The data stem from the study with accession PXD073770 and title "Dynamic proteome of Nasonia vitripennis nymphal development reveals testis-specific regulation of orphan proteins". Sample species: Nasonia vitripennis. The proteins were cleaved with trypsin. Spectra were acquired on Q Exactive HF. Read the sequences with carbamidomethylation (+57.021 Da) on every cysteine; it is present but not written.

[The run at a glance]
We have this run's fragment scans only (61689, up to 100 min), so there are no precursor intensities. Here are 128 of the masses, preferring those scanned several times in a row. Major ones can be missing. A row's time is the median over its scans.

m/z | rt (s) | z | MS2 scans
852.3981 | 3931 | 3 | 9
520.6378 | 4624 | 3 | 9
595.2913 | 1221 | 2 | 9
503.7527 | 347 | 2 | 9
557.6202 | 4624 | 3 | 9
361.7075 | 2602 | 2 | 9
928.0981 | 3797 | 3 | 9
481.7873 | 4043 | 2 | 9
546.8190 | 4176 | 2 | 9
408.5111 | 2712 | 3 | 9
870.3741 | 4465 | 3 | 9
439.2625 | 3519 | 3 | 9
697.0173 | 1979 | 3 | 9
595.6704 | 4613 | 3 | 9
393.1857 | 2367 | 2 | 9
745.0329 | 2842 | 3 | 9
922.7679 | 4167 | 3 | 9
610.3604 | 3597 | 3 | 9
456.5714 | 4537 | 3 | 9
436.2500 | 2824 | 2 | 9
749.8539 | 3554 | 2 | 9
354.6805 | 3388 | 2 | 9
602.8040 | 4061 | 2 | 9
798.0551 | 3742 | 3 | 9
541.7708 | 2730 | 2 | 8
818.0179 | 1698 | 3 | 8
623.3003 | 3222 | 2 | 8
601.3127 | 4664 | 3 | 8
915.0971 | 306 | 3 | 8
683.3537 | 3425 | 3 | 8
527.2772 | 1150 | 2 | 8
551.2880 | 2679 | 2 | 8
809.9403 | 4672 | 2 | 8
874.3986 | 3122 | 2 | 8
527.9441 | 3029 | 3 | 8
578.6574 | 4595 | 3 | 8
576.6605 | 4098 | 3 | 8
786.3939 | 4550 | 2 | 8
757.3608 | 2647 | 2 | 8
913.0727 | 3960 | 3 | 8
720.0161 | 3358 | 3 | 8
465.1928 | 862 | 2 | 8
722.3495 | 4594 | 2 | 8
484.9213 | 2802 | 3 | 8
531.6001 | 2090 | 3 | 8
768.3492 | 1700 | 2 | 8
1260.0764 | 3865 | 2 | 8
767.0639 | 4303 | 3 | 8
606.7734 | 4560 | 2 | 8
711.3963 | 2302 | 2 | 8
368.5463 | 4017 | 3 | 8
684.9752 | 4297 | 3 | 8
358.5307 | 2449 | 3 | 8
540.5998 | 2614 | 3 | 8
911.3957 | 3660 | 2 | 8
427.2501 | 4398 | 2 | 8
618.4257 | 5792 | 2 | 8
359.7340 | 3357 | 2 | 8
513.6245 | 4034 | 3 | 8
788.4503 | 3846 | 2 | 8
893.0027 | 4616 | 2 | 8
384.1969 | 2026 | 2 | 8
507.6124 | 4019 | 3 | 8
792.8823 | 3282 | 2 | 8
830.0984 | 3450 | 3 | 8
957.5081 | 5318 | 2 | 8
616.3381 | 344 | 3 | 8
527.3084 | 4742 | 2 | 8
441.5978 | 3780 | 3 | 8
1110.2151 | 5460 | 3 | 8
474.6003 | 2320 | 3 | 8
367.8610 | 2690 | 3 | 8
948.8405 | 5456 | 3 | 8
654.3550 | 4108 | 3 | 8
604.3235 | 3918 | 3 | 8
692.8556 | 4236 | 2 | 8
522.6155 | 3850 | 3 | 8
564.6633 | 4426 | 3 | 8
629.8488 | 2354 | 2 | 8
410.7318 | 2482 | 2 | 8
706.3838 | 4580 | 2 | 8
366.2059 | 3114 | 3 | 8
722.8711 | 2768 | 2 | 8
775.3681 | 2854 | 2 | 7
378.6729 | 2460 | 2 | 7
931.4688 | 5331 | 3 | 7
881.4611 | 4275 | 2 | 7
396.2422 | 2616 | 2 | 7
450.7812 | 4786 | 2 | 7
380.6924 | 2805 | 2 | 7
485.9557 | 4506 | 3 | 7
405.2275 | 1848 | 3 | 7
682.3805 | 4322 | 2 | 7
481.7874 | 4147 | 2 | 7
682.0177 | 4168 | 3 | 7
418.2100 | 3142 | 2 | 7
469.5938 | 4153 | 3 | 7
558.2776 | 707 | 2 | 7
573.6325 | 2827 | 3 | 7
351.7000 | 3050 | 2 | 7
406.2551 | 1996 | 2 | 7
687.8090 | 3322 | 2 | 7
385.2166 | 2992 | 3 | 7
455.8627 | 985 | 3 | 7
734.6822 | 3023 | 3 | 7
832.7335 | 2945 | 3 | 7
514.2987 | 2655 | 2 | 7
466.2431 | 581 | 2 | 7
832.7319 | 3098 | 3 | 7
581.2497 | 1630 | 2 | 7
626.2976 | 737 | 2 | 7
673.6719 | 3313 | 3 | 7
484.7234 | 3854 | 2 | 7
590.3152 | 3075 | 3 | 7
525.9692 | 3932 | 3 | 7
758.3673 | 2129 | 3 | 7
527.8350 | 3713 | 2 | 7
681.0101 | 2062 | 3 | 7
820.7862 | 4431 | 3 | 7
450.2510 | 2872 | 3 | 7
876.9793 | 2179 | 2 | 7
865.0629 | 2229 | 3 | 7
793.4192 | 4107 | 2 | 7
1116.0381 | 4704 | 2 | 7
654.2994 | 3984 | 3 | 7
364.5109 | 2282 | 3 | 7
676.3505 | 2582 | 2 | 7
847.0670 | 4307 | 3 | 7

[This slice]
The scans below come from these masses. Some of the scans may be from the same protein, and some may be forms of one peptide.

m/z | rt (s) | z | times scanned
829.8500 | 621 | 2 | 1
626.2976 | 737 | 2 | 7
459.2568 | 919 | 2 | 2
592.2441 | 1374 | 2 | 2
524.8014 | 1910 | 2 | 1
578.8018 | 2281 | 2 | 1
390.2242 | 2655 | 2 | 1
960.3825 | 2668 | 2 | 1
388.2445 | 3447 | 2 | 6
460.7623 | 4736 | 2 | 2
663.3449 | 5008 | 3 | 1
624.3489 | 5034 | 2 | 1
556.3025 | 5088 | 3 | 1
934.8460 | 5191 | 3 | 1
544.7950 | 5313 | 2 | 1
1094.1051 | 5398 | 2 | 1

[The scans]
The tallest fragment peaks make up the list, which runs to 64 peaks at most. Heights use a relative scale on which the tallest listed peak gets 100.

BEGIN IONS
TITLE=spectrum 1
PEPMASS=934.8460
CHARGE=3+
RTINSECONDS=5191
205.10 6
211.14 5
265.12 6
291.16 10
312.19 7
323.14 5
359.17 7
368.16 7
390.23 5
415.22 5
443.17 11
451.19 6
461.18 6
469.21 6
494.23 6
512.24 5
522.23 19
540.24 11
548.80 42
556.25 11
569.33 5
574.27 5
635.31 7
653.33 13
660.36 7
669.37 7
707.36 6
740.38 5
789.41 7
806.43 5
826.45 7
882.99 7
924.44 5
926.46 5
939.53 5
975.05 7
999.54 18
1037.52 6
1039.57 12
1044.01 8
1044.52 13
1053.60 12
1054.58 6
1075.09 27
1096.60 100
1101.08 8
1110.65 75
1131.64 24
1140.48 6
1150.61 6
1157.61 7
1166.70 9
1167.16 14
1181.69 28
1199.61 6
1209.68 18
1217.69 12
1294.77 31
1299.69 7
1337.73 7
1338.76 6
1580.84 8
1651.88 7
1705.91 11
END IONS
Fragment annotation: 291.16 [y3]; 390.23 [y4]; 660.36 [y7]; 789.41 [y8]; 999.54 [y10]; 1096.60 [y11]; 548.80 [y11++]; 1209.68 [y12]; 1580.84 [y15]; 1651.88 [y16]; 826.45 [y16++]; 882.99 [y17++]; 939.53 [y18++]; 975.05 [y19++]; 1039.57 [y20++]; 1075.09 [y21++]; 1131.64 [y22++]; 1167.16 [y23++]; 1217.69 [y24++]; 205.10 [b2]; 368.16 [b3]; 469.21 [b4]; 540.24 [b5]; 653.33 [b6]; 924.44 [b9]; 1037.52 [b10]; 1150.61 [b11]; 1705.91 [b16]; 451.19 [b4-H2O]; 522.23 [b5-H2O]; 635.31 [b6-H2O]; 211.14 [internal-LP]; 265.12 [internal-YT]
Call: GFYTAIAEALLANEKLPPLEAAQVGSK as its M+1 isotope 0.99
Protein: E3 ubiquitin-protein ligase UBR5 (A0A7M7HGS1)

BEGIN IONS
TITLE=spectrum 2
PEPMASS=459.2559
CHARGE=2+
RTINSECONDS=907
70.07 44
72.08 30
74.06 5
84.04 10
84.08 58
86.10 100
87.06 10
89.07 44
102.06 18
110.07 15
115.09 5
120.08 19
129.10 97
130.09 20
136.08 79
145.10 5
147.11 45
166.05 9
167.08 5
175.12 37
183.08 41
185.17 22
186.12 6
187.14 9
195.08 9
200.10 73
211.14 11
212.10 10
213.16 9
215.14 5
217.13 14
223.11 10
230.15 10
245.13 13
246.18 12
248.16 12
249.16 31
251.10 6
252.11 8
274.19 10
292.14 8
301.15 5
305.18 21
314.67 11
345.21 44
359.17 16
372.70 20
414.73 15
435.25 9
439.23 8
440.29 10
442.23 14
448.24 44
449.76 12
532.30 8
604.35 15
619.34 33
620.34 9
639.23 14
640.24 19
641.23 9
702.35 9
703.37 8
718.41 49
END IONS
Fragment annotation: 147.11 [y1]; 248.16 [y2]; 305.18 [y3]; 532.30 [y5]; 619.34 [y6]; 718.41 [y7]; 200.10 [b2]; 129.10 [y1-H2O]; 130.09 [y1-NH3]; 230.15 [y2-H2O]; 414.73 [y8-H2O++]; 183.08 [b2-NH3]; 301.15 [internal-VSN]; 72.08 [Imm-V]; 74.06 [Imm-T]; 84.04 [Imm-Q-NH3]; 84.08 [Imm-K-NH3]; 86.10 [Imm-L/I]; 87.06 [Imm-N]
Call: AQVSNIGTK 0.99
Protein: E3 ubiquitin-protein ligase UBR5 (A0A7M7HGS1)

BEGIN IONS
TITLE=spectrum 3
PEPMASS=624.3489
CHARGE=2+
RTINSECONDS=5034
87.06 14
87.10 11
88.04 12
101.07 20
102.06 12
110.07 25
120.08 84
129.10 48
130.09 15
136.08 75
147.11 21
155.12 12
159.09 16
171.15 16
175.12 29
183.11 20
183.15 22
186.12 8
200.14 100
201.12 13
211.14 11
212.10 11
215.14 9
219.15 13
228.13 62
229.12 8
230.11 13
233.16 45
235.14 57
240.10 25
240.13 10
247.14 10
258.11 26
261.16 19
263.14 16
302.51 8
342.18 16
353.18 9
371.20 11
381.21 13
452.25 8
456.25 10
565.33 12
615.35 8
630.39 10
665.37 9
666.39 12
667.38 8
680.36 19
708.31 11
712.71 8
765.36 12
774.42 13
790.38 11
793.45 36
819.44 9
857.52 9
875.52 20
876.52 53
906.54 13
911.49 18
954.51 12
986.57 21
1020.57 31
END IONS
Fragment annotation: 147.11 [y1]; 381.21 [y3]; 452.25 [y4]; 565.33 [y5]; 680.36 [y6]; 793.45 [y7]; 906.54 [y8]; 1020.57 [y9]; 228.13 [b2]; 342.18 [b3]; 129.10 [y1-H2O]; 130.09 [y1-NH3]; 665.37 [b6-H2O]; 87.06 [a1]; 200.14 [a2]; 615.35 [precursor-H2O++]; 456.25 [internal-NILD]; 88.04 [Imm-D]; 120.08 [Imm-F]
Call: NLNILDLASFK 0.90
Protein: tRNA (adenine(58)-N(1))-methyltransferase catalytic subunit TRMT61A (100115675, A0A7M7M7N7)

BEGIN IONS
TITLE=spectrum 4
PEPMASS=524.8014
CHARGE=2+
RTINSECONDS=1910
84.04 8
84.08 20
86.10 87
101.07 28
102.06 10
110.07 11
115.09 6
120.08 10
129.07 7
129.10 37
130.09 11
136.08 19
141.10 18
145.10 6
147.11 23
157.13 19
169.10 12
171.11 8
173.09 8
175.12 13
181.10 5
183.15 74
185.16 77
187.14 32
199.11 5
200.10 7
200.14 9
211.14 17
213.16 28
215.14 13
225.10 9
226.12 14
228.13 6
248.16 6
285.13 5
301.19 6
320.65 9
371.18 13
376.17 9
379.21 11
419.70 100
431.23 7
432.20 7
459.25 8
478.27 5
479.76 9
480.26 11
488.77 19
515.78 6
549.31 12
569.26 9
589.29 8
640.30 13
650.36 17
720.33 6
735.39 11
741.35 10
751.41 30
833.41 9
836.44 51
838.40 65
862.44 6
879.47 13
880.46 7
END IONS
Fragment annotation: 147.11 [y1]; 248.16 [y2]; 735.39 [y7]; 836.44 [y8]; 213.16 [b2]; 129.10 [y1-H2O]; 130.09 [y1-NH3]; 301.19 [y3-H2O]; 459.25 [y9-H2O++]; 185.16 [a2]; 84.08 [Imm-K-NH3]; 86.10 [Imm-L/I]
Call: LVTSTDLATK 0.90
Protein: E3 ubiquitin-protein ligase UBR5 (A0A7M7HGS1)

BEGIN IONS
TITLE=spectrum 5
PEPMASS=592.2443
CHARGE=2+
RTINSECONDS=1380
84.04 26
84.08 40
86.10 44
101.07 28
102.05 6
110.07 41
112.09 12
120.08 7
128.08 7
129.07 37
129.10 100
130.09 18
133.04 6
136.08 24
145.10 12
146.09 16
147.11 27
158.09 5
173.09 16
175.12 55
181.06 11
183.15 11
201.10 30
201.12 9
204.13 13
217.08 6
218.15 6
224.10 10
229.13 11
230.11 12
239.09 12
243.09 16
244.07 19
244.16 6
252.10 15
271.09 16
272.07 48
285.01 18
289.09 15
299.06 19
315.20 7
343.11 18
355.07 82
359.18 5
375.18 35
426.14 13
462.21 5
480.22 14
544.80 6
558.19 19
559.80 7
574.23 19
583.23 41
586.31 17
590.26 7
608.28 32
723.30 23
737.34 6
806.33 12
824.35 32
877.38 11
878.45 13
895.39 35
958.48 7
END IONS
Fragment annotation: no ion series assigned
Call: unknown

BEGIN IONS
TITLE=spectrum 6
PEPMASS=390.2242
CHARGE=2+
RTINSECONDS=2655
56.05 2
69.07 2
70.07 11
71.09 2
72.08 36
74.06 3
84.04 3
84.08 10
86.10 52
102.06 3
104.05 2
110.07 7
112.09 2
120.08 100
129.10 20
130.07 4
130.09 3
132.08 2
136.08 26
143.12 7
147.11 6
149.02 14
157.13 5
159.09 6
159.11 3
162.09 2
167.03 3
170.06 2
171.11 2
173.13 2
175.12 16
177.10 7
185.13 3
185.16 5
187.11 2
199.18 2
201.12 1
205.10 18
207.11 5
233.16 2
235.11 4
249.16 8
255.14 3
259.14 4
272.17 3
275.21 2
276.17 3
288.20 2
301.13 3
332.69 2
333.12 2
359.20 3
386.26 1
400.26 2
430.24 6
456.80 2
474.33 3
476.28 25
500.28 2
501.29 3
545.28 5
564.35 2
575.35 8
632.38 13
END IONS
Fragment annotation: 175.12 [y1]; 276.17 [y2]; 476.28 [y4]; 575.35 [y5]; 632.38 [y6]; 205.10 [b2]; 259.14 [y2-NH3]; 177.10 [a2]; 159.11 [internal-VS-CO]; 173.13 [internal-SL-CO]; 187.11 [internal-VS]; 201.12 [internal-SL]; 72.08 [Imm-V]; 74.06 [Imm-T]; 86.10 [Imm-L/I]; 112.09 [Imm-R-NH3]; 120.08 [Imm-F]
Call: FGVSLTR 0.99
Protein: E3 ubiquitin-protein ligase UBR5 (A0A7M7HGS1)

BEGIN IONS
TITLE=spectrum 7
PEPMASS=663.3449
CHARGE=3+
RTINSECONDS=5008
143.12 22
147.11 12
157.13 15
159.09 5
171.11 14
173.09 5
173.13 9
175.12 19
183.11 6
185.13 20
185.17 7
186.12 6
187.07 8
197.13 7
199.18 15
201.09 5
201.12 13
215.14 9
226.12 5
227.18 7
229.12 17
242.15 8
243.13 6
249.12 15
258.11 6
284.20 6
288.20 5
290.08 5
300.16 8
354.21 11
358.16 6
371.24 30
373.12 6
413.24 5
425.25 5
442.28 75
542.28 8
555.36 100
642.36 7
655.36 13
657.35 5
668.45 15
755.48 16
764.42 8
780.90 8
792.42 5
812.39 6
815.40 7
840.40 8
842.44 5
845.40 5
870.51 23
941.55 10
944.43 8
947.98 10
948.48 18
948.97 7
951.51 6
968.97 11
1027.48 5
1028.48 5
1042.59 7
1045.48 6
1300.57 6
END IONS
Fragment annotation: 175.12 [y1]; 371.24 [y3]; 186.12 [y3++]; 442.28 [y4]; 555.36 [y5]; 668.45 [y6]; 755.48 [y7]; 870.51 [y8]; 941.55 [y9]; 1042.59 [y10]; 185.13 [b2]; 284.20 [b3]; 413.24 [b4]; 542.28 [b5]; 655.36 [b6]; 815.40 [b7]; 944.43 [b8]; 1045.48 [b9]; 354.21 [y3-NH3]; 425.25 [y4-NH3]; 1027.48 [b9-H2O]; 1300.57 [b12-H2O]; 157.13 [a2]; 143.12 [internal-AV-CO]; 171.11 [internal-AV]; 173.09 [internal-TA]; 173.13 [internal-SL-CO]; 183.11 [internal-SL-H2O]; 187.07 [internal-AD]; 197.13 [internal-PV]; 199.18 [internal-LI-CO]; 201.12 [internal-SL]; 215.14 [internal-EL-CO]; 227.18 [internal-LI]; 229.12 [internal-VE]; 243.13 [internal-EL]; 290.08 [internal-CE]; 300.16 [internal-AVE]; 358.16 [internal-VEE]; 1028.48 [b9-H2O M+1]
Call: LAVEELCETADSLIAPVR as its M+2 isotope 0.99
Protein: E3 ubiquitin-protein ligase UBR5 (A0A7M7HGS1)

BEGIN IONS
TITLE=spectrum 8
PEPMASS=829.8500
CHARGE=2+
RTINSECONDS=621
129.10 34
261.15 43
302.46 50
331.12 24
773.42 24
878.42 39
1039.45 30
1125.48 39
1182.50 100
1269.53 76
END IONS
Fragment annotation: 261.15 [y2]; 878.42 [y8]; 1125.48 [y10]; 1182.50 [y11]; 1269.53 [y12]; 129.10 [y1-H2O]; 331.12 [internal-SEN]
Call: AGSSSSGSCSSENSINK 0.90
Protein: E3 ubiquitin-protein ligase UBR5 (A0A7M7HGS1)

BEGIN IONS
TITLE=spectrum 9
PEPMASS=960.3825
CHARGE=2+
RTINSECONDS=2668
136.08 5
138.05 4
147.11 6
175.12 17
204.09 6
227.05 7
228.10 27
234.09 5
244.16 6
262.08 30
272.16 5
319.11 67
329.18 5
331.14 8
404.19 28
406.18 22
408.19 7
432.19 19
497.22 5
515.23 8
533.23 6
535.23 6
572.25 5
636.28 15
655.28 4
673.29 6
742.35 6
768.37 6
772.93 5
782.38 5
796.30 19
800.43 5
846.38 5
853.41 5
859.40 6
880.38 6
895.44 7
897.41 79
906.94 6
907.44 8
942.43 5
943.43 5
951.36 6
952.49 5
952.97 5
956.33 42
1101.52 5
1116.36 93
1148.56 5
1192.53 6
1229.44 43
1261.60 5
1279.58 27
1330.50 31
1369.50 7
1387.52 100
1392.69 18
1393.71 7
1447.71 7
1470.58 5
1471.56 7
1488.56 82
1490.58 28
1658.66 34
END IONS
Fragment annotation: 175.12 [y1]; 406.18 [y3]; 535.23 [y4]; 636.28 [y5]; 796.30 [y6]; 956.33 [y7]; 1116.36 [y8]; 1229.44 [y9]; 1330.50 [y10]; 1387.52 [y11]; 1488.56 [y12]; 1658.66 [y14]; 262.08 [b2]; 319.11 [b3]; 432.19 [b4]; 533.23 [b5]; 1369.50 [y11-H2O]; 515.23 [b5-H2O]; 572.25 [b6-H2O]; 673.29 [b7-H2O]; 234.09 [a2]; 404.19 [a4]; 951.36 [precursor-H2O++]; 329.18 [internal-GLTG]; 331.14 [internal-CGL]
Call: TCGLTGTLCCCTECAR 0.99
Protein: E3 ubiquitin-protein ligase UBR5 (A0A7M7HGS1)

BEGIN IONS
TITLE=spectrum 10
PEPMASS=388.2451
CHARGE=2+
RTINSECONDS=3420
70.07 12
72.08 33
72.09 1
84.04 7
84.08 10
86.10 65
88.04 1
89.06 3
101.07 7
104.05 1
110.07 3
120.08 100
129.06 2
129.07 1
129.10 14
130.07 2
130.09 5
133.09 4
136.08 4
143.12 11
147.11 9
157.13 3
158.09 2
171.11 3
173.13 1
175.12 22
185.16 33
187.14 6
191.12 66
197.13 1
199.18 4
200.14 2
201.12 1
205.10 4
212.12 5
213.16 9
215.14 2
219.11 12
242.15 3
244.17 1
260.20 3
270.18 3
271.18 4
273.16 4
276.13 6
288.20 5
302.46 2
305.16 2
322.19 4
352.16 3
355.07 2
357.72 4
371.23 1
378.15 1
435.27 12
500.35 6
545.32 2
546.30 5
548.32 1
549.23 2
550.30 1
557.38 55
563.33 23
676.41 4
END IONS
Fragment annotation: 175.12 [y1]; 288.20 [y2]; 500.35 [y4]; 557.38 [y5]; 219.11 [b2]; 276.13 [b3]; 158.09 [y1-NH3]; 271.18 [y2-NH3]; 191.12 [a2]; 143.12 [internal-GI-CO]; 171.11 [internal-GI]; 185.16 [internal-IV-CO]; 205.10 [internal-FG]; 213.16 [internal-IV]; 270.18 [internal-GIV]; 72.08 [Imm-V]; 86.10 [Imm-L/I]; 120.08 [Imm-F]
Call: AFGIVIR 0.65; other 0.35
Protein: E3 ubiquitin-protein ligase UBR5 (A0A7M7HGS1), if the peptide is right

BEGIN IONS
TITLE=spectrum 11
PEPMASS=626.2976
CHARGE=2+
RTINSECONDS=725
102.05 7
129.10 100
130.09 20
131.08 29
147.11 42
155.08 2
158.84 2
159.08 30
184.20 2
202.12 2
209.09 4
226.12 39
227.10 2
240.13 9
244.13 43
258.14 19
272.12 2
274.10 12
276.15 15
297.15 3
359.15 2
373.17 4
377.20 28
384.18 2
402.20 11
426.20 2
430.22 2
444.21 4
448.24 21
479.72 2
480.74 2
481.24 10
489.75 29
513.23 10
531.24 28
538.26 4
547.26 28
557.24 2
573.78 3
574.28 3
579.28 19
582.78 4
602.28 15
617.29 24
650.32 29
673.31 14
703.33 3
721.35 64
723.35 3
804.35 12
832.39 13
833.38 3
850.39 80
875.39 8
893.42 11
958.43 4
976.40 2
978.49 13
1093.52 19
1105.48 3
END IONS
Fragment annotation: no ion series assigned
Call: unassigned

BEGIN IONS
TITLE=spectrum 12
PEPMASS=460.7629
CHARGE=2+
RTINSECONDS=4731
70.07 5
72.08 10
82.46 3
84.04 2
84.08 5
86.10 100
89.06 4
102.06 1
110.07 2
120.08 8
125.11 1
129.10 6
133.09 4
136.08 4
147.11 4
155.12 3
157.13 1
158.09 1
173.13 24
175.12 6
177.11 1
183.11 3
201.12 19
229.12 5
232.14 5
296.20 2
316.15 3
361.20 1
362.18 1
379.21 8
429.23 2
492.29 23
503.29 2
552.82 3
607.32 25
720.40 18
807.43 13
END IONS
Fragment annotation: 175.12 [y1]; 232.14 [y2]; 379.21 [y3]; 492.29 [y4]; 607.32 [y5]; 720.40 [y6]; 807.43 [y7]; 201.12 [b2]; 429.23 [b4]; 158.09 [y1-NH3]; 361.20 [y3-H2O]; 362.18 [y3-NH3]; 183.11 [b2-H2O]; 296.20 [b3-H2O]; 173.13 [a2]; 229.12 [internal-LD]; 316.15 [internal-SLD]; 86.10 [Imm-L/I]; 120.08 [Imm-F]
Call: LSLDLFGR 0.99
Protein: E3 ubiquitin-protein ligase UBR5 (A0A7M7HGS1)

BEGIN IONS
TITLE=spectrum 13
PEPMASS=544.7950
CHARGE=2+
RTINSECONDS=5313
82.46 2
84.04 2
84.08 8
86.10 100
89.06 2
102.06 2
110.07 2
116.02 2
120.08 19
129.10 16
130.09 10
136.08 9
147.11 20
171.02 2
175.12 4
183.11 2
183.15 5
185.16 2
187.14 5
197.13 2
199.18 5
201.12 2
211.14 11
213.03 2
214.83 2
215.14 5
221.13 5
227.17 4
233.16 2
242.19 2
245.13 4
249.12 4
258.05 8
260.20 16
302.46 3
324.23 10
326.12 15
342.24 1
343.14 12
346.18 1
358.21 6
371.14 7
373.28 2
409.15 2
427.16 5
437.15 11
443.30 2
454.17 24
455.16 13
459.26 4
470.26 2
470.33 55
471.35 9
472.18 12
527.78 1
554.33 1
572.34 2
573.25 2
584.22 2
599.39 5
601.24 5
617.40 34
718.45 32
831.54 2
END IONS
Fragment annotation: no ion series assigned
Call: none found

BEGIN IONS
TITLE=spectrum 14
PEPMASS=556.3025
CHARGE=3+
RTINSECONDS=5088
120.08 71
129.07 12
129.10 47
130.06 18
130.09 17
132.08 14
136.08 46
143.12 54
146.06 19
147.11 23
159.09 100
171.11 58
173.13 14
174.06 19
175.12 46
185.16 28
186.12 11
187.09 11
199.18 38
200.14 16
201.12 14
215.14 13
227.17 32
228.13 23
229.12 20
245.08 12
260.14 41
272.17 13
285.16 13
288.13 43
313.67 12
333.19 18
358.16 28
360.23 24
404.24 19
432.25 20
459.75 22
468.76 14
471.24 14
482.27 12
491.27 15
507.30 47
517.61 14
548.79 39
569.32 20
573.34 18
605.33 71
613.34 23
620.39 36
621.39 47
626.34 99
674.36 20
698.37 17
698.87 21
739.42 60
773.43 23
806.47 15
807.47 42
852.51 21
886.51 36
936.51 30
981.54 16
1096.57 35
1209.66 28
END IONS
Fragment annotation: 175.12 [y1]; 333.19 [y3]; 432.25 [y4]; 569.32 [y5]; 285.16 [y5++]; 626.34 [y6]; 313.67 [y6++]; 739.42 [y7]; 852.51 [y8]; 981.54 [y9]; 491.27 [y9++]; 1096.57 [y10]; 548.79 [y10++]; 1209.66 [y11]; 605.33 [y11++]; 698.37 [y12++]; 171.11 [b2]; 482.27 [y9-H2O++]; 143.12 [a2]; 199.18 [internal-LL-CO]; 201.12 [internal-LD-CO]; 227.17 [internal-LL]; 229.12 [internal-LD]; 245.08 [internal-DE]; 260.14 [internal-TW-CO]; 288.13 [internal-TW]; 358.16 [internal-LDE]; 471.24 [internal-LDEL]; 159.09 [Imm-W]; 698.87 [y12++ M+1]
Call: VATWLDELLGHVASR 0.99
Protein: E3 ubiquitin-protein ligase UBR5 (A0A7M7HGS1)

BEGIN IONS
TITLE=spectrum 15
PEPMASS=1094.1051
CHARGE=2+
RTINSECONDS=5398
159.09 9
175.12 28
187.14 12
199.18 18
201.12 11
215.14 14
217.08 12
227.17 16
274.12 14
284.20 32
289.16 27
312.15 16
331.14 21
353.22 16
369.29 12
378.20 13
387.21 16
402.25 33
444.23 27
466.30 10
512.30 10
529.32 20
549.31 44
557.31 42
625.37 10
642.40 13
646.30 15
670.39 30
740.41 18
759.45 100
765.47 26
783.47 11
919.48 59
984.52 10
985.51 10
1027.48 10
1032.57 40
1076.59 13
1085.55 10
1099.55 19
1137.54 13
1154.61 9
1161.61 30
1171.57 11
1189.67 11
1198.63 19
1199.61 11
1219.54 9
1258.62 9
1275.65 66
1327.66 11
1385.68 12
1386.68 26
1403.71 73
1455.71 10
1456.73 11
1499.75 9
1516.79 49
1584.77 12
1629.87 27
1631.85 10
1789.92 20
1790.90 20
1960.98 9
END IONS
Fragment annotation: 175.12 [y1]; 289.16 [y2]; 402.25 [y3]; 549.31 [y4]; 759.45 [y6]; 919.48 [y7]; 1032.57 [y8]; 1161.61 [y9]; 1275.65 [y10]; 1403.71 [y11]; 1516.79 [y12]; 1629.87 [y13]; 1789.92 [y14]; 227.17 [b2]; 284.20 [b3]; 557.31 [b5]; 670.39 [b6]; 783.47 [b7]; 1154.61 [b10]; 1258.62 [y10-NH3]; 1386.68 [y11-NH3]; 1499.75 [y12-NH3]; 765.47 [b7-H2O]; 199.18 [a2]; 529.32 [a5]; 642.40 [a6]; 274.12 [internal-LC]; 331.14 [internal-GLC]; 387.21 [internal-LCL]; 444.23 [internal-IGLC]
Call: LIGLCLLQNELCPIFLNR as its M+1 isotope 0.99
Protein: E3 ubiquitin-protein ligase UBR5 (A0A7M7HGS1)

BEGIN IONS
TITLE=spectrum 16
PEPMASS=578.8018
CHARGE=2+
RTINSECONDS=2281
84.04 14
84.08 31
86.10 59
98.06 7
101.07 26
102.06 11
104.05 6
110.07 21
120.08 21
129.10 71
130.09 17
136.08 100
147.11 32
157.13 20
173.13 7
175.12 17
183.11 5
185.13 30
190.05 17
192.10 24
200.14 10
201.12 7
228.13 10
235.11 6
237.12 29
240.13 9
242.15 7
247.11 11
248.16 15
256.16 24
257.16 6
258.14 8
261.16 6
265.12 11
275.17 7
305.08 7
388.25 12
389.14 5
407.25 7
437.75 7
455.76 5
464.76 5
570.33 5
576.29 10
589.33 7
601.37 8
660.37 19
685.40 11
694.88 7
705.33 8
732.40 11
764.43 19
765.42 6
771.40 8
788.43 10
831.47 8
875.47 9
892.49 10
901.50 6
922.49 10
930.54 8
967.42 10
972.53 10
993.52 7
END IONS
Fragment annotation: 147.11 [y1]; 275.17 [y2]; 388.25 [y3]; 764.43 [y6]; 892.49 [y7]; 993.52 [y8]; 265.12 [b2]; 129.10 [y1-H2O]; 130.09 [y1-NH3]; 257.16 [y2-H2O]; 258.14 [y2-NH3]; 875.47 [y7-NH3]; 247.11 [b2-H2O]; 237.12 [a2]; 84.04 [Imm-Q-NH3]; 84.08 [Imm-K-NH3]; 86.10 [Imm-L/I]; 101.07 [Imm-Q]; 136.08 [Imm-Y]
Call: YTQYNVLQK 0.99
Protein: E3 ubiquitin-protein ligase UBR5 (A0A7M7HGS1)

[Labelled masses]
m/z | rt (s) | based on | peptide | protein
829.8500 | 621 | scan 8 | AGSSSSGSCSSENSINK | E3 ubiquitin-protein ligase UBR5 (A0A7M7HGS1)
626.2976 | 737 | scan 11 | unassigned | -
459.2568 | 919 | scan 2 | AQVSNIGTK | E3 ubiquitin-protein ligase UBR5 (A0A7M7HGS1)
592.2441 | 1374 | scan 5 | unassigned | -
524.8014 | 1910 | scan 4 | LVTSTDLATK | E3 ubiquitin-protein ligase UBR5 (A0A7M7HGS1)
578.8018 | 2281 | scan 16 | YTQYNVLQK | E3 ubiquitin-protein ligase UBR5 (A0A7M7HGS1)
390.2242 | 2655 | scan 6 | FGVSLTR | E3 ubiquitin-protein ligase UBR5 (A0A7M7HGS1)
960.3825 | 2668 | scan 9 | TCGLTGTLCCCTECAR | E3 ubiquitin-protein ligase UBR5 (A0A7M7HGS1)
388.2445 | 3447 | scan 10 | AFGIVIR (uncertain) | E3 ubiquitin-protein ligase UBR5 (A0A7M7HGS1), if the peptide is right
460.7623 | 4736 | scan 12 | LSLDLFGR | E3 ubiquitin-protein ligase UBR5 (A0A7M7HGS1)
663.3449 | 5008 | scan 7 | LAVEELCETADSLIAPVR as its M+2 isotope | E3 ubiquitin-protein ligase UBR5 (A0A7M7HGS1)
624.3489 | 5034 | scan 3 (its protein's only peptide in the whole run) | NLNILDLASFK | tRNA (adenine(58)-N(1))-methyltransferase catalytic subunit TRMT61A (A0A7M7M7N7) (rests on one peptide)
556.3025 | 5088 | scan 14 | VATWLDELLGHVASR | E3 ubiquitin-protein ligase UBR5 (A0A7M7HGS1)
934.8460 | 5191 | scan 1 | GFYTAIAEALLANEKLPPLEAAQVGSK as its M+1 isotope | E3 ubiquitin-protein ligase UBR5 (A0A7M7HGS1)
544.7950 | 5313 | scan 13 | unassigned | -
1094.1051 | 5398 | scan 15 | LIGLCLLQNELCPIFLNR as its M+1 isotope | E3 ubiquitin-protein ligase UBR5 (A0A7M7HGS1)

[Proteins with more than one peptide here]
- Scans 1, 2, 4, 6, 7, 8, 9, 12, 14, 15 and 16: 11 peptides of E3 ubiquitin-protein ligase UBR5 (A0A7M7HGS1). These scans cover residues 459-473, 1155-1170, 1215-1224, 1425-1442, 1798-1804, 2214-2230, 2308-2316, 2328-2335, 2436-2471 and 2675-2692 of its 2938 residues. Scan 10 may belong here too.